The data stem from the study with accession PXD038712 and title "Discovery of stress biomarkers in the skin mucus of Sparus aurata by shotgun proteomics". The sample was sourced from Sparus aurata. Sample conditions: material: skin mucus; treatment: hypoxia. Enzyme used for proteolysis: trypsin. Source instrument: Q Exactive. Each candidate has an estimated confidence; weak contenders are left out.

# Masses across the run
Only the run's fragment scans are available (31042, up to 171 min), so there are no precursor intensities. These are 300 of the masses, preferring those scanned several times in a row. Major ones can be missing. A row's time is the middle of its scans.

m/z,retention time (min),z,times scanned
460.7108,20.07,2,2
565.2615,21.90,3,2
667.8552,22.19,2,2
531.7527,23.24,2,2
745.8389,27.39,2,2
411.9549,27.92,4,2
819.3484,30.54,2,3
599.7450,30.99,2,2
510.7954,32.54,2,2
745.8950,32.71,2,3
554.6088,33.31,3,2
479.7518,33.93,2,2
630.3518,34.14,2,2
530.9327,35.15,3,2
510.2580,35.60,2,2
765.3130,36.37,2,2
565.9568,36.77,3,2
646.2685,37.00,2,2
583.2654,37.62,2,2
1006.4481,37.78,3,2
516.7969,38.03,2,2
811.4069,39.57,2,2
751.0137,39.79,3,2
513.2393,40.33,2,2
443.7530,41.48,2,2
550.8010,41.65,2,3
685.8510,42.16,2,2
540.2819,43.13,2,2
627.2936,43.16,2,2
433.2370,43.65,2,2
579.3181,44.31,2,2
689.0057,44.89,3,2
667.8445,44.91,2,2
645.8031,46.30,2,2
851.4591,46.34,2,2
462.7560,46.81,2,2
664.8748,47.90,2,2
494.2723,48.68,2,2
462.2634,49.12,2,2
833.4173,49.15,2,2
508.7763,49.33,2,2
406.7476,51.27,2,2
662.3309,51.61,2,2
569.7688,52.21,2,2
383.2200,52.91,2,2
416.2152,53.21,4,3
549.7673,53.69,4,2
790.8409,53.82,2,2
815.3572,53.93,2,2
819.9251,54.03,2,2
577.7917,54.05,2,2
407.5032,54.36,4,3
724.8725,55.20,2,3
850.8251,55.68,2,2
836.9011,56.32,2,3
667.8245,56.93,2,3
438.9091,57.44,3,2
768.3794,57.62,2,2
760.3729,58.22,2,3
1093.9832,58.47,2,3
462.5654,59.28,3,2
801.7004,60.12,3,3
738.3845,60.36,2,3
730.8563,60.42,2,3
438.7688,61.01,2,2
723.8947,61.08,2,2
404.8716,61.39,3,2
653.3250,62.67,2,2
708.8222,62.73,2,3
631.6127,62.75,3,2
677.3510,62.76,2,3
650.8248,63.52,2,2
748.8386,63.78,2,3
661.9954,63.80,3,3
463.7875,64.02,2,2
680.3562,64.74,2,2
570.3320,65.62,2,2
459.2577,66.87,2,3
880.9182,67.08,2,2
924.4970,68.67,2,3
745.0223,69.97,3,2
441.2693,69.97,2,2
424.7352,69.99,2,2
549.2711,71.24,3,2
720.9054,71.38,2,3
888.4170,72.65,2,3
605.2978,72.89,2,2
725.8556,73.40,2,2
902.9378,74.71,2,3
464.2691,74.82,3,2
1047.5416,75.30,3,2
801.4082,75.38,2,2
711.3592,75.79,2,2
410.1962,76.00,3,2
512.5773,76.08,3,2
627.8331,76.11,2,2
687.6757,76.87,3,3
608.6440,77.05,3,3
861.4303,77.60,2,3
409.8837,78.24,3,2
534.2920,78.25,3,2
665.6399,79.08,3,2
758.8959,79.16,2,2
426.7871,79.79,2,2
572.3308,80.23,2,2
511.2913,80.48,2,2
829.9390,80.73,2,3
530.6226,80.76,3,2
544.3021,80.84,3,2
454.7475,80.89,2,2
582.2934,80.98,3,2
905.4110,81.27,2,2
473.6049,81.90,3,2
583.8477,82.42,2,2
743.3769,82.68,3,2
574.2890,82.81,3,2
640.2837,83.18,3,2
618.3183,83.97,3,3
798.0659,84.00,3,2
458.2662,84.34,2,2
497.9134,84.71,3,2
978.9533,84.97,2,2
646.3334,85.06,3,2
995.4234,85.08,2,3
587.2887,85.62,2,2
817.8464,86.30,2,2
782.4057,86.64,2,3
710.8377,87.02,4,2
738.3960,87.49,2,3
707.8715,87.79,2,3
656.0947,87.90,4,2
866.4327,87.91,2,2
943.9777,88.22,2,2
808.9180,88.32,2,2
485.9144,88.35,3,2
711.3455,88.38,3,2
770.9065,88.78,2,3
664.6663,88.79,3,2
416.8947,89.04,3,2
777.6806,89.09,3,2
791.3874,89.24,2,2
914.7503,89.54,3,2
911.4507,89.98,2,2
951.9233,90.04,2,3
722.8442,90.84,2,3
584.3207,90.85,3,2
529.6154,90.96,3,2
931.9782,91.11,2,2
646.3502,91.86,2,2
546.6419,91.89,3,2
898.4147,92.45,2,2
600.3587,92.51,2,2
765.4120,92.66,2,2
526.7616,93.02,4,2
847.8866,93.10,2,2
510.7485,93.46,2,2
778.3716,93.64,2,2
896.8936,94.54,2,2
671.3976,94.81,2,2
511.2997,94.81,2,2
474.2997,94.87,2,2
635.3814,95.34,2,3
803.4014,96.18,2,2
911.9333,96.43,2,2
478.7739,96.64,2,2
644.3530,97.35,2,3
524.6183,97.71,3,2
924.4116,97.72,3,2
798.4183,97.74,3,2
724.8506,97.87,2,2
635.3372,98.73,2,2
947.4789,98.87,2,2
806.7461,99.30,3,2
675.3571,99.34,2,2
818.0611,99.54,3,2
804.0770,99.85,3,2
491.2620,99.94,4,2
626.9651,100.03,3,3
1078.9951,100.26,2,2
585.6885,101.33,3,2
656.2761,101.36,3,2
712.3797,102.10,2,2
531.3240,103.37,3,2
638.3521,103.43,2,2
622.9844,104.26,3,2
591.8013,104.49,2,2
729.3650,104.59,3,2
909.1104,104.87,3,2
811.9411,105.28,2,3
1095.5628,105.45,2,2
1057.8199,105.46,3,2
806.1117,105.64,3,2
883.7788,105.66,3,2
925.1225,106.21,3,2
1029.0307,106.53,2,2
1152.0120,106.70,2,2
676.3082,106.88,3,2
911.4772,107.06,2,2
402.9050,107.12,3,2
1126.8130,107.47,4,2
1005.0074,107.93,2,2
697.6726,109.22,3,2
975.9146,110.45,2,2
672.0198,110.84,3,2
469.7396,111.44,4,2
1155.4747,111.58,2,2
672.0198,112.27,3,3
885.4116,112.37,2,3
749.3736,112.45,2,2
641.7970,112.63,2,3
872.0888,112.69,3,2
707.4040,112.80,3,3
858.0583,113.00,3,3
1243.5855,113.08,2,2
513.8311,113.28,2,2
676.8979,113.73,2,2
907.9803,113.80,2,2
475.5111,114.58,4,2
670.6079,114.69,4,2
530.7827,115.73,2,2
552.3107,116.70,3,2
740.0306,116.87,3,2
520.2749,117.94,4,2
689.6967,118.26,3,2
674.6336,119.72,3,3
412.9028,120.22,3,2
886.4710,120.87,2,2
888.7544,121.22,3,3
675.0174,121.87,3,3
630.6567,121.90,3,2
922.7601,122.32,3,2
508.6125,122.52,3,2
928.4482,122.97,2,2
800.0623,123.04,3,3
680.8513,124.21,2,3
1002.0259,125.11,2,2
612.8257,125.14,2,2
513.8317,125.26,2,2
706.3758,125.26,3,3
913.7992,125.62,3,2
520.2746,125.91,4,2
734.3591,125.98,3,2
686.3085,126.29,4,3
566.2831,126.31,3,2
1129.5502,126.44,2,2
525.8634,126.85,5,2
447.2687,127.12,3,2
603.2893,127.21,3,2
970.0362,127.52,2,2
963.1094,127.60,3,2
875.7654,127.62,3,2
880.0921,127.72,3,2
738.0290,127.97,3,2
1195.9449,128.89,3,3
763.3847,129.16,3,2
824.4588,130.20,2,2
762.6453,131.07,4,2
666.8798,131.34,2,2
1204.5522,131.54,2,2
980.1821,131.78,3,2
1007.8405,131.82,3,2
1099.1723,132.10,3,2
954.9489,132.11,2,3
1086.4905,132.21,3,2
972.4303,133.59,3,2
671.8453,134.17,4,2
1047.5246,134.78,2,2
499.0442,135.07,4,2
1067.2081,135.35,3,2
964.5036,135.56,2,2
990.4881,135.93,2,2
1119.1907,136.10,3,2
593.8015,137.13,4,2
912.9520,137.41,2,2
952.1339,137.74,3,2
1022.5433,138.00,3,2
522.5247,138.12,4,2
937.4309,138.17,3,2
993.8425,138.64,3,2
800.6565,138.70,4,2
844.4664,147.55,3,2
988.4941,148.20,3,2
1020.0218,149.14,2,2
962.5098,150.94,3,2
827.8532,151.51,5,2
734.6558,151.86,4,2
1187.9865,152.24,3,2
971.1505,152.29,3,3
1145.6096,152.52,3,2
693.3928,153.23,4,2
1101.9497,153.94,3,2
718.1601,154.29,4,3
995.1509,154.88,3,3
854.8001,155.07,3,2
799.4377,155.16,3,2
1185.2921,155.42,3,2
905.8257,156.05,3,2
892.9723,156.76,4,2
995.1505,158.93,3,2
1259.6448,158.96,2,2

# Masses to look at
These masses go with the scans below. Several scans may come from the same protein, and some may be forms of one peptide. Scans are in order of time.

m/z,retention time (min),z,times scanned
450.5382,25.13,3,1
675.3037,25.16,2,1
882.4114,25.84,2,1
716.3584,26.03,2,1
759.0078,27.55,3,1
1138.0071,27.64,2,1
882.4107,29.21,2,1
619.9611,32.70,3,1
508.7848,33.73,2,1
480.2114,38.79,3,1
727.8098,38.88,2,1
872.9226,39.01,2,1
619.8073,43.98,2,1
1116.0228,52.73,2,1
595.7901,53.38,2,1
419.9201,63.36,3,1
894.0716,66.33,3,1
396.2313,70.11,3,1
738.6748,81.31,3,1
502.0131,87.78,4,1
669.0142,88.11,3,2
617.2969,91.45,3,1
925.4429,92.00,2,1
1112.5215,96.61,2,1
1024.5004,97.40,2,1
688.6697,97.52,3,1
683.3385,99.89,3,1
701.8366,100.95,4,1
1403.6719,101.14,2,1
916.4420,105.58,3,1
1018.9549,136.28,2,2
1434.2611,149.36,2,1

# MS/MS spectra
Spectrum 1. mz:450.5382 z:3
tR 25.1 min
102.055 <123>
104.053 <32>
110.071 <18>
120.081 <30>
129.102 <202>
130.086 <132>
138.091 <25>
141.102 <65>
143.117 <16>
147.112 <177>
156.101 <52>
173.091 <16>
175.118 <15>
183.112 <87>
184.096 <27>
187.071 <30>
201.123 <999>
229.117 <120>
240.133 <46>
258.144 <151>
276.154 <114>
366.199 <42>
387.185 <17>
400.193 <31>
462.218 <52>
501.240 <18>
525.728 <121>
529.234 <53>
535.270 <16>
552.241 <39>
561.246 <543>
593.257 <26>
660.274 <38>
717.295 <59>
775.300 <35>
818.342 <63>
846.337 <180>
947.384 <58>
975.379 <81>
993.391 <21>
Shortlist:
  DLAGRDEMGEEK 99%
Source protein: Myosin-9 (MYH9, A0A671YF98)
Ion assignments: 147.112 = y1; 276.154 = y2; 462.218 = y4; 593.257 = y5; 525.728 = y9²⁺; 561.246 = y10²⁺; 229.117 = b2; 129.102 = y1-H2O; 130.086 = y1-NH3; 258.144 = y2-H2O; 387.185 = y3-H2O; 552.241 = y10-H2O²⁺; 201.123 = a2; 187.071 = int(GE); 400.193 = int(AGRD); 102.055 = immonium E; 104.053 = immonium M

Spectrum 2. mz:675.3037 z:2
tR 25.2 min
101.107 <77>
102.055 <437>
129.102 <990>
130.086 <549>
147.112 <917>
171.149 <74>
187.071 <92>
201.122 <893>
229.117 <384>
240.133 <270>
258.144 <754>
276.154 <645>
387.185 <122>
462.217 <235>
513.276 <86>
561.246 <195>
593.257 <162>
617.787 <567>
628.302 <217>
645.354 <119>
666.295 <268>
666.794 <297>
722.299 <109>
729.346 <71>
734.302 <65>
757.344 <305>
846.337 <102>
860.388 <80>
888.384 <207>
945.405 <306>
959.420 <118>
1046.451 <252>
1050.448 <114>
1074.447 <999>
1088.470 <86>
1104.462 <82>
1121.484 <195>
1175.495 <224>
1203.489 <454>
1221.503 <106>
Same neutral mass as scan 1, at another charge and at about the same time. The peaks in common include that scan's b2, y1, y2, y4, y5 and y10²⁺.
Shortlist:
  DLAGRDEMGEEK 99%
Source protein: Myosin-9 (MYH9, A0A671YF98)
Ion assignments: 147.112 = y1; 276.154 = y2; 462.217 = y4; 593.257 = y5; 722.299 = y6; 1050.448 = y9; 1121.484 = y10; 561.246 = y10²⁺; 617.787 = y11²⁺; 229.117 = b2; 513.276 = b5; 628.302 = b6; 757.344 = b7; 888.384 = b8; 945.405 = b9; 1074.447 = b10; 1203.489 = b11; 129.102 = y1-H2O; 130.086 = y1-NH3; 258.144 = y2-H2O; 387.185 = y3-H2O; 1104.462 = y10-NH3; 201.122 = a2; 729.346 = a7; 860.388 = a8; 1046.451 = a10; 1175.495 = a11; 666.295 = precursor-H2O²⁺; 666.794 = precursor-NH3²⁺; 187.071 = int(GE); 101.107 = immonium K; 102.055 = immonium E

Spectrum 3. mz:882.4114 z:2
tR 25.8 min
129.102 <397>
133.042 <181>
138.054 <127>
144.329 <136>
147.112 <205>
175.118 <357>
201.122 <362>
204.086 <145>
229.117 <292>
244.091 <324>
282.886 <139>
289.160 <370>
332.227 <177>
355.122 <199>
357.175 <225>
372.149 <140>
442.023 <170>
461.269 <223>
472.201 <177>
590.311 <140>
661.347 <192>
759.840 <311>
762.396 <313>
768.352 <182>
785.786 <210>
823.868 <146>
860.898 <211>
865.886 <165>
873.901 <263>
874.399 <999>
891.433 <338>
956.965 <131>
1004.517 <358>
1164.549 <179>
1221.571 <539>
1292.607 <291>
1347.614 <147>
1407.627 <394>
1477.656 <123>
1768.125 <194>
Shortlist:
  VEQDAGC[Carbamidomethyl]LETAEEGKK 99%
Source protein: Myosin-9 (MYH9, A0A671YF98)
Ion assignments: 147.112 = y1; 332.227 = y3; 461.269 = y4; 590.311 = y5; 661.347 = y6; 762.396 = y7; 891.433 = y8; 1004.517 = y9; 1164.549 = y10; 1221.571 = y11; 1292.607 = y12; 1407.627 = y13; 768.352 = y14²⁺; 229.117 = b2; 357.175 = b3; 472.201 = b4; 129.102 = y1-H2O; 759.840 = y14-NH3²⁺; 823.868 = y15-H2O²⁺; 201.122 = a2; 244.091 = int(QD); 372.149 = int(QDAG); 133.042 = immonium C(cam)

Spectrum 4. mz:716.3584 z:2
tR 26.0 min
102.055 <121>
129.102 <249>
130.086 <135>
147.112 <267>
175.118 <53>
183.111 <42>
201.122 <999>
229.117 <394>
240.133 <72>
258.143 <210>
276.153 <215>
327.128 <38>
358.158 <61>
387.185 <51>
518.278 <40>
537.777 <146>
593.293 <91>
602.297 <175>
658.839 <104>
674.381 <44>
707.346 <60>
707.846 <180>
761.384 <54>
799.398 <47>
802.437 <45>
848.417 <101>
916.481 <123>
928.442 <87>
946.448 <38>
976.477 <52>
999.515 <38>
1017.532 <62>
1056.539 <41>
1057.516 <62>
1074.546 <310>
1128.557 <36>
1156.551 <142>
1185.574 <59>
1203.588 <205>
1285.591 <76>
Shortlist:
  DLEGTNQRLEEK 99%
Source protein: Myosin-9 (MYH9, A0A671YF98)
Ion assignments: 147.112 = y1; 276.153 = y2; 518.278 = y4; 674.381 = y5; 802.437 = y6; 916.481 = y7; 1017.532 = y8; 1074.546 = y9; 537.777 = y9²⁺; 1203.588 = y10; 602.297 = y10²⁺; 658.839 = y11²⁺; 229.117 = b2; 358.158 = b3; 1156.551 = b10; 1285.591 = b11; 129.102 = y1-H2O; 130.086 = y1-NH3; 258.143 = y2-H2O; 387.185 = y3-H2O; 999.515 = y8-H2O; 1056.539 = y9-H2O; 1057.516 = y9-NH3; 1185.574 = y10-H2O; 593.293 = y10-H2O²⁺; 201.122 = a2; 1128.557 = a10; 707.346 = precursor-H2O²⁺; 102.055 = immonium E

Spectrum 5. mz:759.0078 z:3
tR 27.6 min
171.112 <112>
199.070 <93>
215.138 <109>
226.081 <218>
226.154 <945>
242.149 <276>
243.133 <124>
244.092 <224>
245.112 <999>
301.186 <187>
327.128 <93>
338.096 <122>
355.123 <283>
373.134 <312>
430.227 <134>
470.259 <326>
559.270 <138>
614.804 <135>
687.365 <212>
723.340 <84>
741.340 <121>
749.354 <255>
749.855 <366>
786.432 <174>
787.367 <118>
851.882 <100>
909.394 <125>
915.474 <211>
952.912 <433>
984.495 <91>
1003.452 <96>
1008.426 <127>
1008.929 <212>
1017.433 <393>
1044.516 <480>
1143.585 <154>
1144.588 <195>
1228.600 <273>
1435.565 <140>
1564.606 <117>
Shortlist:
  AGIESDEESEPKSETSEPKPE 90%
Source protein: Myosin-9 (MYH9, A0A671YF98)
Ion assignments: 245.112 = y2; 470.259 = y4; 1003.452 = y9; 1228.600 = y11; 614.804 = y11²⁺; 787.367 = y14²⁺; 851.882 = y15²⁺; 909.394 = y16²⁺; 952.912 = y17²⁺; 1017.433 = y18²⁺; 242.149 = b3; 1008.426 = y18-H2O²⁺; 1008.929 = y18-H2O²⁺+i
Likely also present: ENEVEEVKEEGPK/2 at m/z 758.36, with 244.092 = b2; 301.186 = y3; 373.134 = b3; 430.227 = y4; 559.270 = y5; 687.365 = y6; 786.432 = y7; 915.474 = y8; 1044.516 = y9; 1143.585 = y10

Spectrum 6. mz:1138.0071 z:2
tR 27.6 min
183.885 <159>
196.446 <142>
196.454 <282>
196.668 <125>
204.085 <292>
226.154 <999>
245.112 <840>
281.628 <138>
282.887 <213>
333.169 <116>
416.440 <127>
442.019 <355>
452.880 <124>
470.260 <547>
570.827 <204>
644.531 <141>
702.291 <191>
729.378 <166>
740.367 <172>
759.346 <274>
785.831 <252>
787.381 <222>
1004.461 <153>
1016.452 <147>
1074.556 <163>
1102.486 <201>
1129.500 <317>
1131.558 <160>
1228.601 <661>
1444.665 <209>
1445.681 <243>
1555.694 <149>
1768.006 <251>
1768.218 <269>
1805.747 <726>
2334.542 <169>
The same neutral mass as scan 5, at another charge and at about the same time. The peaks in common include that scan's y2, y4 and y11.
Shortlist:
  AGIESDEESEPKSETSEPKPE 90%
Source protein: Myosin-9 (MYH9, A0A671YF98)
Ion assignments: 245.112 = y2; 470.260 = y4; 787.381 = y7; 1131.558 = y10; 1228.601 = y11; 1444.665 = y13; 1102.486 = y20²⁺; 702.291 = b7; 1805.747 = b17; 1555.694 = y14-H2O; 1129.500 = precursor-NH3²⁺; 226.154 = int(PK)

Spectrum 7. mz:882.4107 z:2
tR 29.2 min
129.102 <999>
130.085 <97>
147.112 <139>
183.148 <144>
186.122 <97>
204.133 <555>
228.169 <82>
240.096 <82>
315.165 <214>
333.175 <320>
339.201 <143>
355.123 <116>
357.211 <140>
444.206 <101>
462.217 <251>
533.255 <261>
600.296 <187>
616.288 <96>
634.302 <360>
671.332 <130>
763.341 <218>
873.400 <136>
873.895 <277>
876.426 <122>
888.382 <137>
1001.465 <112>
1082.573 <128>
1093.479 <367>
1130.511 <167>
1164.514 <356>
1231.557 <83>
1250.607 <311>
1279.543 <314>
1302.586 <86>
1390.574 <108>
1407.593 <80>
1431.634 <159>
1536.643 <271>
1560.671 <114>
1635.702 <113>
Shortlist:
  KVEQDAGC[Carbamidomethyl]LETAEEGK 99%
Source protein: Myosin-9 (MYH9, A0A671YF98)
Ion assignments: 147.112 = y1; 204.133 = y2; 333.175 = y3; 462.217 = y4; 533.255 = y5; 634.302 = y6; 763.341 = y7; 876.426 = y8; 1093.479 = y10; 1164.514 = y11; 1279.543 = y12; 1407.593 = y13; 1536.643 = y14; 1635.702 = y15; 228.169 = b2; 357.211 = b3; 600.296 = b5; 671.332 = b6; 888.382 = b8; 1001.465 = b9; 1130.511 = b10; 1231.557 = b11; 616.288 = b11²⁺; 1302.586 = b12; 1431.634 = b13; 1560.671 = b14; 129.102 = y1-H2O; 130.085 = y1-NH3; 186.122 = y2-H2O; 315.165 = y3-H2O; 444.206 = y4-H2O; 1390.574 = y13-NH3; 339.201 = b3-H2O; 873.400 = precursor-H2O²⁺; 873.895 = precursor-NH3²⁺

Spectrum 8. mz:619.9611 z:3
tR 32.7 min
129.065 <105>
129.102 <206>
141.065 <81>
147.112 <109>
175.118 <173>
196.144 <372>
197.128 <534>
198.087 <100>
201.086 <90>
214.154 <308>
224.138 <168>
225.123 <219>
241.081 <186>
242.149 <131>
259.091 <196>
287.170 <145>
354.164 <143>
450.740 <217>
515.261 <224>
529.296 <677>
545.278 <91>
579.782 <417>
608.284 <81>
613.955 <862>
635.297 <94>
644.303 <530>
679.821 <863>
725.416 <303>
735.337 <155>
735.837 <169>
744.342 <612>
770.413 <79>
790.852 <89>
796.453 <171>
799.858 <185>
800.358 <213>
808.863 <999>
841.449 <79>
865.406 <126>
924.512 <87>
Shortlist:
  QLEEAEEEAQRANANR 99%
Source protein: Myosin-9 (MYH9, A0A671YF98)
Ion assignments: 175.118 = y1; 545.278 = y5; 450.740 = y8²⁺; 515.261 = y9²⁺; 579.782 = y10²⁺; 644.303 = y11²⁺; 679.821 = y12²⁺; 744.342 = y13²⁺; 808.863 = y14²⁺; 865.406 = y15²⁺; 242.149 = b2; 635.297 = y11-H2O²⁺; 735.337 = y13-H2O²⁺; 799.858 = y14-H2O²⁺; 800.358 = y14-NH3²⁺; 224.138 = b2-H2O; 225.123 = b2-NH3; 354.164 = b3-NH3; 214.154 = a2; 613.955 = precursor-H2O³⁺; 201.086 = int(EA); 241.081 = int(EE-H2O); 259.091 = int(EE); 735.837 = y13-H2O²⁺+i
Likely also present: ASGVQAPVPPSTK/2 at m/z 619.84, with 147.112 = y1; 529.296 = y5; 725.416 = y7; 796.453 = y8; 924.512 = y9

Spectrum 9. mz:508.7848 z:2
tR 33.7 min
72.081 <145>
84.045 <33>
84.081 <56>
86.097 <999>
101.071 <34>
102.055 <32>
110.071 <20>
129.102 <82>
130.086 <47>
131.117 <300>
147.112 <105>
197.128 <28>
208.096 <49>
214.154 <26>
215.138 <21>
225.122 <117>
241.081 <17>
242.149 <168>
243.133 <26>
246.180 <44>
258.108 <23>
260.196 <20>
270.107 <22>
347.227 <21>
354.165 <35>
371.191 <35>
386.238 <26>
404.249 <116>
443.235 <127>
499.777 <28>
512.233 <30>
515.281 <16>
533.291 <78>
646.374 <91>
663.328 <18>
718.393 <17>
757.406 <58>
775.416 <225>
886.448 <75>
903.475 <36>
Shortlist:
  LQELEGTVK 99%
Source protein: Myosin-9 (MYH9, A0A671YF98)
Ion assignments: 147.112 = y1; 246.180 = y2; 347.227 = y3; 404.249 = y4; 533.291 = y5; 646.374 = y6; 775.416 = y7; 903.475 = y8; 242.149 = b2; 371.191 = b3; 129.102 = y1-H2O; 130.086 = y1-NH3; 386.238 = y4-H2O; 515.281 = y5-H2O; 757.406 = y7-H2O; 886.448 = y8-NH3; 443.235 = y8-H2O²⁺; 225.122 = b2-NH3; 354.165 = b3-NH3; 214.154 = a2; 499.777 = precursor-H2O²⁺; 215.138 = int(EL-CO); 243.133 = int(EL); 258.108 = int(QE); 72.081 = immonium V; 84.045 = immonium E-H2O; 84.081 = immonium K-NH3; 86.097 = immonium L/I; 101.071 = immonium Q; 102.055 = immonium E

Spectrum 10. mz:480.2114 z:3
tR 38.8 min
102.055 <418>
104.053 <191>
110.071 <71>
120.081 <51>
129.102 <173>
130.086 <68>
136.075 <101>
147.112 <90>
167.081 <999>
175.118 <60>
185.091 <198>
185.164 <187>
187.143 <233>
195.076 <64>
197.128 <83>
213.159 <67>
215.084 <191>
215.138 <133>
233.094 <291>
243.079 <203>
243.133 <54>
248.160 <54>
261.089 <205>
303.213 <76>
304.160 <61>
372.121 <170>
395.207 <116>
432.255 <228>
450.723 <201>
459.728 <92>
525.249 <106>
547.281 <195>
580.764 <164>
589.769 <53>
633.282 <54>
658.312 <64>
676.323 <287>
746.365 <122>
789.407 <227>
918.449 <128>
Shortlist:
  EMEMELEDERK 99%
Source protein: Myosin-9 (MYH9, A0A671YF98)
Ion assignments: 147.112 = y1; 303.213 = y2; 432.255 = y3; 547.281 = y4; 676.323 = y5; 789.407 = y6; 395.207 = y6²⁺; 918.449 = y7; 459.728 = y7²⁺; 525.249 = y8²⁺; 589.769 = y9²⁺; 261.089 = b2; 129.102 = y1-H2O; 130.086 = y1-NH3; 658.312 = y5-H2O; 450.723 = y7-H2O²⁺; 580.764 = y9-H2O²⁺; 243.079 = b2-H2O; 372.121 = b3-H2O; 102.055 = a1; 233.094 = a2; 215.138 = int(EL-CO); 243.133 = int(EL); 104.053 = immonium M

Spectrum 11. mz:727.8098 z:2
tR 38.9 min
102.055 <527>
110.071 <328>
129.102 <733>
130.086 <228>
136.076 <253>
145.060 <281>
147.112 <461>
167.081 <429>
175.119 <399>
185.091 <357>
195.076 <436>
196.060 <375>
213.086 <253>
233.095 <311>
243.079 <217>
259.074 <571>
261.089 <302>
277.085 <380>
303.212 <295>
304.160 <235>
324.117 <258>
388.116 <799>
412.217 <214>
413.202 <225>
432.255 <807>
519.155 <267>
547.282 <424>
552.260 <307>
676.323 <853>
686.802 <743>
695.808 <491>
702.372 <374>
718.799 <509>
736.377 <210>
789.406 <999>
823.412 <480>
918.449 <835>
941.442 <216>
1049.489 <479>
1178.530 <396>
Against scan 10, the neutral mass is about 15.99 Da heavier. Recurring here: scan 10's y1, y2, y3, y4, y5, y6 and y7. Shifted by that mass: that scan's b2 to 277.085.
Shortlist:
  EM[Oxidation]EMELEDERK 99%
Source protein: Myosin-9 (MYH9, A0A671YF98)
Ion assignments: 147.112 = y1; 303.212 = y2; 432.255 = y3; 547.282 = y4; 676.323 = y5; 789.406 = y6; 918.449 = y7; 1049.489 = y8; 1178.530 = y9; 277.085 = b2; 129.102 = y1-H2O; 130.086 = y1-NH3; 213.086 = b2-CH4SO; 259.074 = b2-H2O; 388.116 = b3-H2O; 519.155 = b4-H2O; 102.055 = a1; 695.808 = precursor-CH4SO²⁺; 718.799 = precursor-H2O²⁺; 233.095 = int(EM-CO); 243.079 = int(EM-H2O); 261.089 = int(EM)

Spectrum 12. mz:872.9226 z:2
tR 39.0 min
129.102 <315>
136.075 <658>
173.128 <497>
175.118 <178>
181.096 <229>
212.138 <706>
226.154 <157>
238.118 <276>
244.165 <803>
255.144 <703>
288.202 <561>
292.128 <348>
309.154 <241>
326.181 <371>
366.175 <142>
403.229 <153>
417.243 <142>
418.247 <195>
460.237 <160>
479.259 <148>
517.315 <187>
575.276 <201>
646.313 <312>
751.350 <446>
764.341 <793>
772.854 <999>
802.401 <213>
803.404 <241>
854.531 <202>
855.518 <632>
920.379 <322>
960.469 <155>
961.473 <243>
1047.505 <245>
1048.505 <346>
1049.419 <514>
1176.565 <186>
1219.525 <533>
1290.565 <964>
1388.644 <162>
Shortlist:
  TVPRAGIESDEESEPK as its M+1 isotope 85%
Source protein: Myosin-9 (MYH9, A0A671YF98)
Ion assignments: 244.165 = y2; 460.237 = y4; 920.379 = y8; 1049.419 = y9; 1219.525 = y11; 1290.565 = y12; 129.102 = y1-H2O; 226.154 = y2-H2O; 173.128 = a2

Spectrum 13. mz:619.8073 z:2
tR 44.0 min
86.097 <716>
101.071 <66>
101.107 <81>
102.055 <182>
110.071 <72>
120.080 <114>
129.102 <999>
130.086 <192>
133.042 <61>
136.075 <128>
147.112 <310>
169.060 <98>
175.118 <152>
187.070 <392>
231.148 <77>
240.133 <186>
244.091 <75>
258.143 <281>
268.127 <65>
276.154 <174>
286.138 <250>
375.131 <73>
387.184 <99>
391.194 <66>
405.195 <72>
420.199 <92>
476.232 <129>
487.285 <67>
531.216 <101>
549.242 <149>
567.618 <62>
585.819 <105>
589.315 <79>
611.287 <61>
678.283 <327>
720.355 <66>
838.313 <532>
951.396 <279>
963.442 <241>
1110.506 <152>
Shortlist:
  KFDQMLAEEK 99%
Source protein: Myosin-9 (MYH9, A0A671YF98)
Ion assignments: 147.112 = y1; 276.154 = y2; 405.195 = y3; 476.232 = y4; 589.315 = y5; 720.355 = y6; 1110.506 = y9; 391.194 = b3; 129.102 = y1-H2O; 130.086 = y1-NH3; 258.143 = y2-H2O; 387.184 = y3-H2O; 101.107 = a1; 611.287 = precursor-NH3²⁺; 375.131 = int(DQM); 86.097 = immonium L/I; 101.071 = immonium Q; 102.055 = immonium E; 120.080 = immonium F

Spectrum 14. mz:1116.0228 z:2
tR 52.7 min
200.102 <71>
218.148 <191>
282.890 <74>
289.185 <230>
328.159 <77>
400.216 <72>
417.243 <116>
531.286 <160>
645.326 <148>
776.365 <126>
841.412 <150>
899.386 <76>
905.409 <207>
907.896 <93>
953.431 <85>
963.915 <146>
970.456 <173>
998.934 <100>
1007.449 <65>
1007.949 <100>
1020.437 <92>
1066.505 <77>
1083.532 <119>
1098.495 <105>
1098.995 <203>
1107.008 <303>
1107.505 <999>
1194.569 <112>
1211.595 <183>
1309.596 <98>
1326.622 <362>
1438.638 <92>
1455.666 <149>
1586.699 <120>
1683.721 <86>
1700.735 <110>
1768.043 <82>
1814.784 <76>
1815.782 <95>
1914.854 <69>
Shortlist:
  QAQLERDELQDEMNNQAAK 99%
Source protein: Myosin-9 (MYH9, A0A671YF98)
Ion assignments: 218.148 = y2; 289.185 = y3; 417.243 = y4; 531.286 = y5; 645.326 = y6; 776.365 = y7; 905.409 = y8; 1020.437 = y9; 200.102 = b2; 328.159 = b3; 841.412 = b7; 970.456 = b8; 1083.532 = b9; 1211.595 = b10; 1326.622 = b11; 1455.666 = b12; 1586.699 = b13; 1700.735 = b14; 1814.784 = b15; 907.896 = b15²⁺; 1007.449 = b17²⁺; 400.216 = y4-NH3; 1007.949 = y17-NH3²⁺; 953.431 = b8-NH3; 1066.505 = b9-NH3; 1194.569 = b10-NH3; 1309.596 = b11-NH3; 1438.638 = b12-NH3; 1683.721 = b14-NH3; 899.386 = b15-NH3²⁺; 998.934 = b17-NH3²⁺; 1107.008 = precursor-H2O²⁺; 1107.505 = precursor-NH3²⁺; 1815.782 = b15+i

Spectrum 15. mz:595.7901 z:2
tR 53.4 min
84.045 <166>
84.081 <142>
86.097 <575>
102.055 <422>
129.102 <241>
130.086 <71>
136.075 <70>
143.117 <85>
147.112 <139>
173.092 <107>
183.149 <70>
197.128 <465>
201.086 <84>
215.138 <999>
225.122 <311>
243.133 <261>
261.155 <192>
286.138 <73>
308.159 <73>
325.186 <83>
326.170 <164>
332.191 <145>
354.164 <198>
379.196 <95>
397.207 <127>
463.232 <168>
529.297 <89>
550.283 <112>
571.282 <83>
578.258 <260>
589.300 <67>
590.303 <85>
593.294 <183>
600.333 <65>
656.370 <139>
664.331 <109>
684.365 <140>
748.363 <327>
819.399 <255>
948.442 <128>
Shortlist:
  ELEAGIDMANK 99%
Source protein: Myosin-9 (MYH9, A0A671YF98)
Ion assignments: 147.112 = y1; 261.155 = y2; 332.191 = y3; 463.232 = y4; 578.258 = y5; 748.363 = y7; 819.399 = y8; 948.442 = y9; 243.133 = b2; 129.102 = y1-H2O; 130.086 = y1-NH3; 225.122 = b2-H2O; 354.164 = b3-H2O; 102.055 = a1; 215.138 = a2; 173.092 = int(EA-CO); 201.086 = int(EA); 286.138 = int(GID); 84.045 = immonium E-H2O; 84.081 = immonium K-NH3; 86.097 = immonium L/I

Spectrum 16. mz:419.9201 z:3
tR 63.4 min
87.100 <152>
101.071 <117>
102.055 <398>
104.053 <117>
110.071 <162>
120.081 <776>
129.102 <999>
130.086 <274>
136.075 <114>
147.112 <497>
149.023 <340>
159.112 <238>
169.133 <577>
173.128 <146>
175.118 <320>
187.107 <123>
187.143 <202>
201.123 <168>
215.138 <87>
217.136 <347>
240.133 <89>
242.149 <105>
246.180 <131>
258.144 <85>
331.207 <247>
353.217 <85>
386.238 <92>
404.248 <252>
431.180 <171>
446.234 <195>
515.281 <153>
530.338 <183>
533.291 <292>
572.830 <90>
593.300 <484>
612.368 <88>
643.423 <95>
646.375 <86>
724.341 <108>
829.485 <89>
Against scan 9, this peptide measures about 241.18 Da heavier. Shared peaks include scan 9's y1, y2, y4, y5 and y6. Shifted by that mass: that scan's b3 to 612.368 (b5 here).
Shortlist:
  LKLQELEGTVK 99%
Source protein: Myosin-9 (MYH9, A0A671YF98)
Ion assignments: 147.112 = y1; 246.180 = y2; 404.248 = y4; 533.291 = y5; 646.375 = y6; 572.830 = y10²⁺; 612.368 = b5; 129.102 = y1-H2O; 130.086 = y1-NH3; 386.238 = y4-H2O; 515.281 = y5-H2O; 258.144 = y5-H2O²⁺; 169.133 = b3-H2O²⁺; 101.071 = immonium Q; 102.055 = immonium E

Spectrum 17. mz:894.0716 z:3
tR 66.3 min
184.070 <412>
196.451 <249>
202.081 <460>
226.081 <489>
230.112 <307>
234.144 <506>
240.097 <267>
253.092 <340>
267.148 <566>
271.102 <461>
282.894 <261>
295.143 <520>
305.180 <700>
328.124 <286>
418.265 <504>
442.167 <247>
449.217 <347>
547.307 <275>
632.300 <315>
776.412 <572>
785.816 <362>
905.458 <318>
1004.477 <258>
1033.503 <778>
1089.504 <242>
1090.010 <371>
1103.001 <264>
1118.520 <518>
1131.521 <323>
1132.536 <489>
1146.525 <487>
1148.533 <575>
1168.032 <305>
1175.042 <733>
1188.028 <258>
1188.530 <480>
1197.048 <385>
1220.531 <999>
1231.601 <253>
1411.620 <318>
Shortlist:
  GGSSGGGGGGGFQHFQR[Deamidated]DQETQELASK 90%
Source protein: Purine rich element binding protein B (PURB, A0A671TQU0)
Ion assignments: 234.144 = y2; 305.180 = y3; 418.265 = y4; 547.307 = y5; 776.412 = y7; 905.458 = y8; 1033.503 = y9; 1148.533 = y10; 1168.032 = y22²⁺; 202.081 = b3; 1131.521 = y10-NH3; 1188.028 = y23-NH3²⁺; 184.070 = b3-H2O; 271.102 = b4-H2O; 328.124 = b5-H2O; 442.167 = b7-H2O; 230.112 = int(TQ); 1188.530 = y23-NH3²⁺+i

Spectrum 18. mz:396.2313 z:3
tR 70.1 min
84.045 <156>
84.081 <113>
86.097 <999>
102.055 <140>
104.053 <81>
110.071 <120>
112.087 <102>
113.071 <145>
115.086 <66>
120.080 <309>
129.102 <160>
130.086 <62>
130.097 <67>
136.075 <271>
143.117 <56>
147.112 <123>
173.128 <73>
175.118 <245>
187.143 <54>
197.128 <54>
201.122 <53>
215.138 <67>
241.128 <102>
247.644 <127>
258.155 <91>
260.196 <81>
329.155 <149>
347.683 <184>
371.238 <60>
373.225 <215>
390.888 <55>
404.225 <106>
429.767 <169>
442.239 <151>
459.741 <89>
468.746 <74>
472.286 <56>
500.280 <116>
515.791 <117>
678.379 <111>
Shortlist:
  RGDLPFLGRR 90%
Source protein: Myosin-9 (MYH9, A0A671YF98)
Ion assignments: 175.118 = y1; 373.225 = y6²⁺; 429.767 = y7²⁺; 515.791 = y9²⁺; 329.155 = b3; 442.239 = b4; 86.097 = immonium L/I; 112.087 = immonium R-NH3; 120.080 = immonium F

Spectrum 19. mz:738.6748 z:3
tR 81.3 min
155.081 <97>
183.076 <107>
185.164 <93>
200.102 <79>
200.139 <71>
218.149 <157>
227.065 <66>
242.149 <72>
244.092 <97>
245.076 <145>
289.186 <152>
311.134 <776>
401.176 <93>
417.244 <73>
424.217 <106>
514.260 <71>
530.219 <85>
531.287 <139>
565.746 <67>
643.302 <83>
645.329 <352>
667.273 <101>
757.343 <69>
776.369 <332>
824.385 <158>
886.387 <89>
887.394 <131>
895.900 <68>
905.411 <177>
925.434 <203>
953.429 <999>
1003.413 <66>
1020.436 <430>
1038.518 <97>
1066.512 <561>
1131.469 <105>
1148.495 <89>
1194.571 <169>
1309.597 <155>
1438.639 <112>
Against scan 14, this peptide measures about 17.03 Da lighter. The peaks in common include scan 14's y2, y3, y4, y5, y6, y7, y8 and y9. Moved by the same mass: scan 14's b2 to 183.076, b3 to 311.134, b7 to 824.385, b8 to 953.429, b9 to 1066.512.
Shortlist:
  [Gln->pyro-Glu]-QAQLERDELQDEMNNQAAK 99%
Source protein: Myosin-9 (MYH9, A0A671YF98)
Ion assignments: 218.149 = y2; 289.186 = y3; 417.244 = y4; 531.287 = y5; 645.329 = y6; 776.369 = y7; 905.411 = y8; 1020.436 = y9; 1148.495 = y10; 895.900 = y15²⁺; 183.076 = b2; 311.134 = b3; 424.217 = b4; 824.385 = b7; 953.429 = b8; 1066.512 = b9; 1194.571 = b10; 1309.597 = b11; 1438.639 = b12; 200.139 = y2-H2O; 514.260 = y5-NH3; 887.394 = y8-H2O; 1003.413 = y9-NH3; 1131.469 = y10-NH3; 565.746 = y10-H2O²⁺; 155.081 = a2; 925.434 = a8; 1038.518 = a9; 200.102 = int(AQ); 227.065 = int(DE-H2O); 242.149 = int(QL); 244.092 = int(QD); 245.076 = int(DE); 401.176 = int(ERD); 530.219 = int(ERDE)

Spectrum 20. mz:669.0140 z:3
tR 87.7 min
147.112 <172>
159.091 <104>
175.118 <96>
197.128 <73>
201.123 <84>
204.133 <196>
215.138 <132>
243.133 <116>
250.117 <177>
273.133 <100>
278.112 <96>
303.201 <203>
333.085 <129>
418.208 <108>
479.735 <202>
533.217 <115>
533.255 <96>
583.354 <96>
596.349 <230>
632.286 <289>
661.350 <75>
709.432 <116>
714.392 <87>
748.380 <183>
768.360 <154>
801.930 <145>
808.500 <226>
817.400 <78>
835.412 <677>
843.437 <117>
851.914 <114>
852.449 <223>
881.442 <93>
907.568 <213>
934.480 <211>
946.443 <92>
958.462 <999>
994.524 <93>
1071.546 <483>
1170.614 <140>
Shortlist:
  LLRAEMEDLVSSKDDVGK 99%
Source protein: Myosin-9 (MYH9, A0A671YF98)
Ion assignments: 147.112 = y1; 204.133 = y2; 303.201 = y3; 533.255 = y5; 661.350 = y6; 748.380 = y7; 835.412 = y8; 418.208 = y8²⁺; 934.480 = y9; 583.354 = b5; 714.392 = b6; 843.437 = b7; 958.462 = b8; 479.735 = b8²⁺; 1071.546 = b9; 1170.614 = b10; 851.914 = b15²⁺; 817.400 = y8-H2O

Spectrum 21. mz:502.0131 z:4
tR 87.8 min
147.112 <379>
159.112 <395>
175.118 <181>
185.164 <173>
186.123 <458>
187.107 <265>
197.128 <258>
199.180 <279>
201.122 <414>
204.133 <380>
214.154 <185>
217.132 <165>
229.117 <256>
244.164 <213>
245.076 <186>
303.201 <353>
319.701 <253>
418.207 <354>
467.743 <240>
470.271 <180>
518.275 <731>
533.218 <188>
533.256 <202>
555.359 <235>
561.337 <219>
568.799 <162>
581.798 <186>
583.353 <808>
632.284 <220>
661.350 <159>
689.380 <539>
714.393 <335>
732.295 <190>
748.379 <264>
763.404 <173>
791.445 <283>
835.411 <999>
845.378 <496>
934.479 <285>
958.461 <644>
The same neutral mass as scan 20, in a different charge state and at about the same time. The peaks in common include that scan's y2, y3, y5, y6, y7, y8, y8²⁺ and y9.
Shortlist:
  LLRAEMEDLVSSKDDVGK 99%
Source protein: Myosin-9 (MYH9, A0A671YF98)
Ion assignments: 147.112 = y1; 204.133 = y2; 303.201 = y3; 533.256 = y5; 661.350 = y6; 748.379 = y7; 835.411 = y8; 418.207 = y8²⁺; 934.479 = y9; 467.743 = y9²⁺; 581.798 = y11²⁺; 583.353 = b5; 714.393 = b6; 958.461 = b8; 186.123 = y2-H2O; 187.107 = y2-NH3; 199.180 = a2; 555.359 = a5; 201.122 = int(DL-CO); 229.117 = int(DL); 245.076 = int(ED); 470.271 = int(LRAE)

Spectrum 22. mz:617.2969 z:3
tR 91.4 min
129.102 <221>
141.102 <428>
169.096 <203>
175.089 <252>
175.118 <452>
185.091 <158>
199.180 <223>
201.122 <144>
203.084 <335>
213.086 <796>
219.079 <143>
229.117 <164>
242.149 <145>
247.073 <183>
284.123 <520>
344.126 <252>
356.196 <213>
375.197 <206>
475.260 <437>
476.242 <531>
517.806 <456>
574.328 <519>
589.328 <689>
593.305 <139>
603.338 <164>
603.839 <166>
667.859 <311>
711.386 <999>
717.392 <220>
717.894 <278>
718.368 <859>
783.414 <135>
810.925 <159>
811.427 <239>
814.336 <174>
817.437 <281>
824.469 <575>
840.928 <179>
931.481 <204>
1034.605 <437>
Shortlist:
  AMLQTDQMNVELTAER 99%
Source protein: Myosin-9 (MYH9, A0A671YF98)
Ion assignments: 175.118 = y1; 375.197 = y3; 476.242 = y4; 589.328 = y5; 718.368 = y6; 817.437 = y7; 931.481 = y8; 203.084 = b2; 175.089 = a2

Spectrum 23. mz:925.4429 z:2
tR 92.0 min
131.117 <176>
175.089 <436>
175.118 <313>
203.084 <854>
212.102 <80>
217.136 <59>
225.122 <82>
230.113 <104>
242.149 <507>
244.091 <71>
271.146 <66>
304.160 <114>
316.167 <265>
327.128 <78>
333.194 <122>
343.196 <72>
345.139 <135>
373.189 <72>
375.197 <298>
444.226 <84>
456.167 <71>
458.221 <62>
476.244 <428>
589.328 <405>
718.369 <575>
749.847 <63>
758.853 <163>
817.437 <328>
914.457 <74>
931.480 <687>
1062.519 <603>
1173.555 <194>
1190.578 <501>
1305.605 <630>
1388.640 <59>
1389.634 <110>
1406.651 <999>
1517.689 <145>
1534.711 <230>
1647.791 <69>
Same neutral mass as scan 22, in a different charge state. Recurring here: scan 22's b2, y1, y3, y4, y5, y6, y7 and y8.
Shortlist:
  AMLQTDQMNVELTAER 99%
Source protein: Myosin-9 (MYH9, A0A671YF98)
Ion assignments: 175.118 = y1; 304.160 = y2; 375.197 = y3; 476.244 = y4; 589.328 = y5; 718.369 = y6; 817.437 = y7; 931.480 = y8; 1062.519 = y9; 1190.578 = y10; 1305.605 = y11; 1406.651 = y12; 1534.711 = y13; 1647.791 = y14; 203.084 = b2; 316.167 = b3; 444.226 = b4; 914.457 = y8-NH3; 1173.555 = y10-NH3; 1388.640 = y12-H2O; 1389.634 = y12-NH3; 1517.689 = y13-NH3; 758.853 = y13-H2O²⁺; 175.089 = a2; 212.102 = int(QT-H2O); 230.113 = int(QT); 242.149 = int(LQ); 244.091 = int(DQ); 327.128 = int(QTD-H2O); 343.196 = int(LQT); 345.139 = int(QTD); 373.189 = int(MLQ); 458.221 = int(LQTD)

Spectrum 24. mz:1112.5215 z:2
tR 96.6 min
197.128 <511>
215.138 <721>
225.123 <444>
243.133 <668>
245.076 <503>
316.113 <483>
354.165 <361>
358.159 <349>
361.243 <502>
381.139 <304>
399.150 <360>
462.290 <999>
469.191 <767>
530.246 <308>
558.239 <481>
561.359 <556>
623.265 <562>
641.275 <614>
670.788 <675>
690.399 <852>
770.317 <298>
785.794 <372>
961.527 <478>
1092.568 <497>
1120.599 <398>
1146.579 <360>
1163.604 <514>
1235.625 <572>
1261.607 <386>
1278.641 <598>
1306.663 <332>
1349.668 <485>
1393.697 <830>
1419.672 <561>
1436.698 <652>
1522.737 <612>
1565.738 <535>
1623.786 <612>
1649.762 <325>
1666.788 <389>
Shortlist:
  ELEDATESADAMNR[Deamidated]EVTTLK 99%
Source protein: Myosin-9 (MYH9, A0A671YF98)
Ion assignments: 361.243 = y3; 462.290 = y4; 561.359 = y5; 690.399 = y6; 961.527 = y8; 1092.568 = y9; 1163.604 = y10; 1278.641 = y11; 1349.668 = y12; 1436.698 = y13; 1565.738 = y14; 1666.788 = y15; 243.133 = b2; 558.239 = b5; 1146.579 = y10-NH3; 1261.607 = y11-NH3; 1419.672 = y13-NH3; 1649.762 = y15-NH3; 225.123 = b2-H2O; 354.165 = b3-H2O; 469.191 = b4-H2O; 641.275 = b6-H2O; 770.317 = b7-H2O; 215.138 = a2; 530.246 = a5; 245.076 = int(ED); 316.113 = int(EDA); 358.159 = int(LED)

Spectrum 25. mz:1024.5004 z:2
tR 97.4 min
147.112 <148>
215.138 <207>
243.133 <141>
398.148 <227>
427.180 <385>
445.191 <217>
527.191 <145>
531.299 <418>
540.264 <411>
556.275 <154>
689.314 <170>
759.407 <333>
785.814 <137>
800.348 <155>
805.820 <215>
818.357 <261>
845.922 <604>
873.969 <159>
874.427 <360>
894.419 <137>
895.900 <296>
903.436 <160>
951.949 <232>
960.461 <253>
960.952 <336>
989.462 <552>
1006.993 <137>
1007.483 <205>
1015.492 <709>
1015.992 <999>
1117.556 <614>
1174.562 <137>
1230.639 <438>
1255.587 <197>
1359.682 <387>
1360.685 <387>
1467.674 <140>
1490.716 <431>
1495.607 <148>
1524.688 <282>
Shortlist:
  ELDSLMEIKDDLDRNNK 99%
Source protein: Myosin-9 (MYH9, A0A671YF98)
Ion assignments: 147.112 = y1; 531.299 = y4; 759.407 = y6; 874.427 = y7; 989.462 = y8; 1117.556 = y9; 1230.639 = y10; 1359.682 = y11; 1490.716 = y12; 845.922 = y14²⁺; 903.436 = y15²⁺; 243.133 = b2; 445.191 = b4; 689.314 = b6; 818.357 = b7; 1174.562 = b10; 894.419 = b15²⁺; 427.180 = b4-H2O; 540.264 = b5-H2O; 800.348 = b7-H2O; 215.138 = a2; 1015.492 = precursor-H2O²⁺; 1015.992 = precursor-NH3²⁺; 1360.685 = y11+i

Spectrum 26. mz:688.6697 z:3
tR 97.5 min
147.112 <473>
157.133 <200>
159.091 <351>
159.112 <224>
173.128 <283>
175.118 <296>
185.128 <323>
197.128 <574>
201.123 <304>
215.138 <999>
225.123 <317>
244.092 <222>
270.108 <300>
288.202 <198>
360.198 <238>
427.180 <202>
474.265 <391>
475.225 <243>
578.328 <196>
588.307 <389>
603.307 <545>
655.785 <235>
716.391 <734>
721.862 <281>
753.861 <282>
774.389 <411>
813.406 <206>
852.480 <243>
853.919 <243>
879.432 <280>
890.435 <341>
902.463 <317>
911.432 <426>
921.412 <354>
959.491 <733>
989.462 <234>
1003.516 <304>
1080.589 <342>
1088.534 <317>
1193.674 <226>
Compared with scan 25, the neutral mass is about 16.00 Da heavier. Recurring here: that scan's y1 and y8. Moved by the same mass, divided by the ion's charge: that scan's y14²⁺ to 853.919, y15²⁺ to 911.432.
Shortlist:
  ELDSLM[Oxidation]EIKDDLDRNNK 90%
Source protein: Myosin-9 (MYH9, A0A671YF98)
Ion assignments: 147.112 = y1; 989.462 = y8; 753.861 = y12²⁺; 853.919 = y14²⁺; 911.432 = y15²⁺; 721.862 = y12-CH4SO²⁺; 879.432 = y15-CH4SO²⁺; 225.123 = b2-H2O; 427.180 = b4-H2O; 215.138 = a2
Likely also present: ASEEGWLEGELR/2 at m/z 688.33, with 175.118 = y1; 288.202 = y2; 474.265 = y4; 603.307 = y5; 716.391 = y6; 959.491 = y8; 1088.534 = y9

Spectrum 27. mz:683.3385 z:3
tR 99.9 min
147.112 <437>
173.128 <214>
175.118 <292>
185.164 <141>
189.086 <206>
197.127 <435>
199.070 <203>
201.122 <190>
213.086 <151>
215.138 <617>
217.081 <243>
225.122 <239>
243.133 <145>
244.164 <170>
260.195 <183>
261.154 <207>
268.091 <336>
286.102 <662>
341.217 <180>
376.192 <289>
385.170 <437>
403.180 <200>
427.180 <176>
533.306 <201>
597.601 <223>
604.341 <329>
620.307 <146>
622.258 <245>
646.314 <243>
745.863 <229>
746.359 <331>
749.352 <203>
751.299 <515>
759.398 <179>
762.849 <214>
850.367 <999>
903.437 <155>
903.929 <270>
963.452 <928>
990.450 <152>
Same neutral mass as scan 25, in a different charge state, but 2 min later. Recurring here: scan 25's b2, y1 and y15²⁺.
Shortlist:
  ELDSLMEIKDDLDRNNK 90%
Source protein: Myosin-9 (MYH9, A0A671YF98)
Ion assignments: 147.112 = y1; 261.154 = y2; 745.863 = y12²⁺; 903.437 = y15²⁺; 243.133 = b2; 225.122 = b2-H2O; 427.180 = b4-H2O; 215.138 = a2; 746.359 = y12²⁺+i

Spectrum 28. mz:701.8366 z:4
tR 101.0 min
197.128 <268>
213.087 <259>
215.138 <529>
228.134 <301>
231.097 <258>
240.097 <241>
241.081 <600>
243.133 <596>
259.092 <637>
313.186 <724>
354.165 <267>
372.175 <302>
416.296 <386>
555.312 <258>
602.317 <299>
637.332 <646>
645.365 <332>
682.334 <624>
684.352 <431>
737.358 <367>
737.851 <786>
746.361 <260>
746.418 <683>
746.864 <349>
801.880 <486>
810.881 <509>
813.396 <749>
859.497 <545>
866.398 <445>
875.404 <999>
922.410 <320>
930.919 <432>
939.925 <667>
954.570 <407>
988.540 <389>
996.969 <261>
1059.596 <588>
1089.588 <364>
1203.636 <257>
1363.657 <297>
Shortlist:
  IAQLEEELEEEQC[Carbamidomethyl]NTELTNDRLK 99%
Source protein: Myosin-9 (MYH9, A0A671YF98)
Ion assignments: 416.296 = y3; 645.365 = y5; 746.418 = y6; 859.497 = y7; 988.540 = y8; 1089.588 = y9; 1203.636 = y10; 602.317 = y10²⁺; 1363.657 = y11; 682.334 = y11²⁺; 746.361 = y12²⁺; 810.881 = y13²⁺; 875.404 = y14²⁺; 939.925 = y15²⁺; 313.186 = b3; 555.312 = b5; 684.352 = b6; 813.396 = b7; 737.358 = y12-H2O²⁺; 737.851 = y12-NH3²⁺; 801.880 = y13-H2O²⁺; 866.398 = y14-H2O²⁺; 930.919 = y15-H2O²⁺; 197.128 = int(LT-H2O); 213.087 = int(TE-H2O); 215.138 = int(LT); 231.097 = int(TE); 241.081 = int(EE-H2O); 243.133 = int(LE); 259.092 = int(EE); 354.165 = int(LEE-H2O); 372.175 = int(LEE); 746.864 = y12²⁺+i

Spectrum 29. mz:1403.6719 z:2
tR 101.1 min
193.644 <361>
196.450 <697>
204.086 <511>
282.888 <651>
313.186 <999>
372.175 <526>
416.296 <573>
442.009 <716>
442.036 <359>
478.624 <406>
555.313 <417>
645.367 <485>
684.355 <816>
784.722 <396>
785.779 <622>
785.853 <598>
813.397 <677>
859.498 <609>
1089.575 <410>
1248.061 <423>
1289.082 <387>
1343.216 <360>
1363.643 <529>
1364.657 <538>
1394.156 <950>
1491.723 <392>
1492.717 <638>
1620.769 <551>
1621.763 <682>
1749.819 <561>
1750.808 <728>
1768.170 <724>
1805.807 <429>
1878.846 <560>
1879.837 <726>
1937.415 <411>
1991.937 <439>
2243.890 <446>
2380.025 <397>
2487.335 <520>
Shortlist:
  IAQLEEELEEEQC[Carbamidomethyl]NTELTNDRLK as its M+2 isotope 98%
Source protein: Myosin-9 (MYH9, A0A671YF98)
Ion assignments: 416.296 = y3; 645.367 = y5; 859.498 = y7; 1089.575 = y9; 1363.643 = y11; 1491.723 = y12; 1620.769 = y13; 1749.819 = y14; 1878.846 = y15; 1991.937 = y16; 313.186 = b3; 555.313 = b5; 684.355 = b6; 813.397 = b7; 1394.156 = precursor-NH3²⁺; 372.175 = int(LEE); 1364.657 = y11+i; 1492.717 = y12+i; 1621.763 = y13+i; 1750.808 = y14+i; 1879.837 = y15+i

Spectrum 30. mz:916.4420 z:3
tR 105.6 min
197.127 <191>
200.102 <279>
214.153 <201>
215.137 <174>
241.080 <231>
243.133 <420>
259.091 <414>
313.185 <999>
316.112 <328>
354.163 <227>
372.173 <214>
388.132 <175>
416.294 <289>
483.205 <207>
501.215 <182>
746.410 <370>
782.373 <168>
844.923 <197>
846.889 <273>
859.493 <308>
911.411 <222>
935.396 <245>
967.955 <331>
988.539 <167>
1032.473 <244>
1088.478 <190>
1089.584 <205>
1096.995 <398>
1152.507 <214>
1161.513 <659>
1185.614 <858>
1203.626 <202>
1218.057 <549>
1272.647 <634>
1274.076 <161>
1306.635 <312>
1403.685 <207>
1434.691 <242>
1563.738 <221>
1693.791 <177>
Compared with scan 28, the neutral mass is about 57.01 Da lighter. Shared peaks include that scan's b3, y3, y6, y7, y8, y9 and y10. Shifted by that mass, divided by the ion's charge: scan 28's y11 to 1306.635, y13²⁺ to 782.373, y14²⁺ to 846.889, y15²⁺ to 911.411.
Shortlist:
  IAQLEEELEEEQCNTELTNDRLK 99%
Source protein: Myosin-9 (MYH9, A0A671YF98)
Ion assignments: 416.294 = y3; 746.410 = y6; 859.493 = y7; 988.539 = y8; 1089.584 = y9; 1203.626 = y10; 1306.635 = y11; 1434.691 = y12; 1563.738 = y13; 782.373 = y13²⁺; 846.889 = y14²⁺; 911.411 = y15²⁺; 967.955 = y16²⁺; 1032.473 = y17²⁺; 1096.995 = y18²⁺; 1161.513 = y19²⁺; 1218.057 = y20²⁺; 313.185 = b3; 1185.614 = y10-H2O; 1088.478 = y18-NH3²⁺; 1152.507 = y19-H2O²⁺; 197.127 = int(LT-H2O); 200.102 = int(AQ); 215.137 = int(LT); 241.080 = int(EE-H2O); 243.133 = int(LE); 259.091 = int(EE); 354.163 = int(LEE-H2O); 372.173 = int(LEE); 388.132 = int(EEE); 501.215 = int(LEEE)

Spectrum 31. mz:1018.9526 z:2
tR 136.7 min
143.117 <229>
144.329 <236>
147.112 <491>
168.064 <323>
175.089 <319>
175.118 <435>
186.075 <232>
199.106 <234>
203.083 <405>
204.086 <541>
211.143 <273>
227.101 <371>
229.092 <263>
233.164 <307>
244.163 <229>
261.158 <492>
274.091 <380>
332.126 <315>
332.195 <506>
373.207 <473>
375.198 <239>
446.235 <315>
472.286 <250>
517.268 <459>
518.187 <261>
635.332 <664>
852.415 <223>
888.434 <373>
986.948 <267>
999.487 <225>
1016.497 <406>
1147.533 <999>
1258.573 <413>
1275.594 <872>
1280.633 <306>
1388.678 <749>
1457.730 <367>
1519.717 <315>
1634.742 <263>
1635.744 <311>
Shortlist:
  AMEADMLQMQEELAAAER 90%
Source protein: Myosin-9 (MYH9, A0A671YF98)
Ion assignments: 175.118 = y1; 375.198 = y3; 446.235 = y4; 517.268 = y5; 888.434 = y8; 1016.497 = y9; 1147.533 = y10; 1275.594 = y11; 1388.678 = y12; 1519.717 = y13; 1634.742 = y14; 203.083 = b2; 332.126 = b3; 518.187 = b5; 1258.573 = y11-NH3; 175.089 = a2; 1635.744 = y14+i

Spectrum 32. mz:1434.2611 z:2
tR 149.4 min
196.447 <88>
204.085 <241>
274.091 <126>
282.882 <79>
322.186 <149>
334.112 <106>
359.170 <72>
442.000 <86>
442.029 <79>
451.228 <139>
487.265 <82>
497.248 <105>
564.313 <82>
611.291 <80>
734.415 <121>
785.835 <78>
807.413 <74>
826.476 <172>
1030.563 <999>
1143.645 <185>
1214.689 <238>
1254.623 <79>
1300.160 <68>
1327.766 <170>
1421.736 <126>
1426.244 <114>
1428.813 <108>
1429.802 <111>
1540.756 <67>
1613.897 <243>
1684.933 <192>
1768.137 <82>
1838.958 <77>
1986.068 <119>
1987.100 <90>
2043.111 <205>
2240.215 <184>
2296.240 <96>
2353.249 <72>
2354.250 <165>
Shortlist:
  GPGFGVGGPVGGMLAGQTIALPAQGLIEFR 99%
Source protein: Purine rich element binding protein B (PURB, A0A671TQU0)
Ion assignments: 322.186 = y2; 451.228 = y3; 564.313 = y4; 734.415 = y6; 1030.563 = y9; 1143.645 = y10; 1214.689 = y11; 1327.766 = y12; 1428.813 = y13; 1613.897 = y15; 1684.933 = y16; 1986.068 = y19; 2043.111 = y20; 2296.240 = y23; 2353.249 = y24; 359.170 = b4; 1254.623 = b15; 1540.756 = b18; 497.248 = b6-H2O; 611.291 = b8-H2O; 807.413 = b10-H2O; 2354.250 = y24+i

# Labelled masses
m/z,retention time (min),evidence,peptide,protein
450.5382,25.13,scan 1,DLAGRDEMGEEK,MYH9
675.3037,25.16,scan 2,DLAGRDEMGEEK,MYH9
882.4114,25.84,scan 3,VEQDAGC[Carbamidomethyl]LETAEEGKK,MYH9
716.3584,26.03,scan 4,DLEGTNQRLEEK,MYH9
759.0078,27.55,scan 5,AGIESDEESEPKSETSEPKPE,MYH9
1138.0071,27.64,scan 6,AGIESDEESEPKSETSEPKPE,MYH9
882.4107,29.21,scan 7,KVEQDAGC[Carbamidomethyl]LETAEEGK,MYH9
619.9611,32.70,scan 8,QLEEAEEEAQRANANR,MYH9
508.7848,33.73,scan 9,LQELEGTVK,MYH9
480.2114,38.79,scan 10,EMEMELEDERK,MYH9
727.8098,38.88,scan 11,EM[Oxidation]EMELEDERK,MYH9
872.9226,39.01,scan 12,TVPRAGIESDEESEPK as its M+1 isotope,MYH9
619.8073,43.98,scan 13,KFDQMLAEEK,MYH9
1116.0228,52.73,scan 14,QAQLERDELQDEMNNQAAK,MYH9
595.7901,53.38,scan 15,ELEAGIDMANK,MYH9
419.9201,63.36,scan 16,LKLQELEGTVK,MYH9
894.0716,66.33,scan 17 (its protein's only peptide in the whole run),GGSSGGGGGGGFQHFQR[Deamidated]DQETQELASK,PURB (rests on one peptide)
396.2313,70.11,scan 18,RGDLPFLGRR,MYH9
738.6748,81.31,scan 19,[Gln->pyro-Glu]-QAQLERDELQDEMNNQAAK,MYH9
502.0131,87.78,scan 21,LLRAEMEDLVSSKDDVGK,MYH9
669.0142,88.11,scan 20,LLRAEMEDLVSSKDDVGK,MYH9
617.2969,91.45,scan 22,AMLQTDQMNVELTAER,MYH9
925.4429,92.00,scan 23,AMLQTDQMNVELTAER,MYH9
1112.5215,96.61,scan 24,ELEDATESADAMNR[Deamidated]EVTTLK,MYH9
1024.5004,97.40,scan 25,ELDSLMEIKDDLDRNNK,MYH9
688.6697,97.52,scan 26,ELDSLM[Oxidation]EIKDDLDRNNK,MYH9
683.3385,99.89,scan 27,ELDSLMEIKDDLDRNNK,MYH9
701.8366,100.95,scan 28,IAQLEEELEEEQC[Carbamidomethyl]NTELTNDRLK,MYH9
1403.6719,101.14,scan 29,IAQLEEELEEEQC[Carbamidomethyl]NTELTNDRLK as its M+2 isotope,MYH9
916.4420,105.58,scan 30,IAQLEEELEEEQCNTELTNDRLK,MYH9
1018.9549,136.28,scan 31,AMEADMLQMQEELAAAER,MYH9
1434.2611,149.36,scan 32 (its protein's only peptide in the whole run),GPGFGVGGPVGGMLAGQTIALPAQGLIEFR,PURB (rests on one peptide)

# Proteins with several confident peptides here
- Scans 1, 2, 3, 4, 5, 6, 7, 8, 9, 10, 11, 12, 13, 14, 15, 16, 18, 19, 20, 21, 22, 23, 24, 25, 26, 27, 28, 29, 30 and 31: 20 peptides of Myosin-9 (MYH9, A0A671YF98). These scans cover residues 1376-1392, 1397-1408, 1449-1458, 1488-1522, 1576-1587, 1597-1607, 1625-1635, 1681-1698, 1702-1720, 1735-1757, 1759-1774, 1796-1806, 1882-1897, 1903-1922 and 1927-1961 of its 1961 residues.
- Scans 17 and 32: 2 peptides of Purine rich element binding protein B (PURB, A0A671TQU0). These scans cover residues 16-42 and 159-188 of its 303 residues.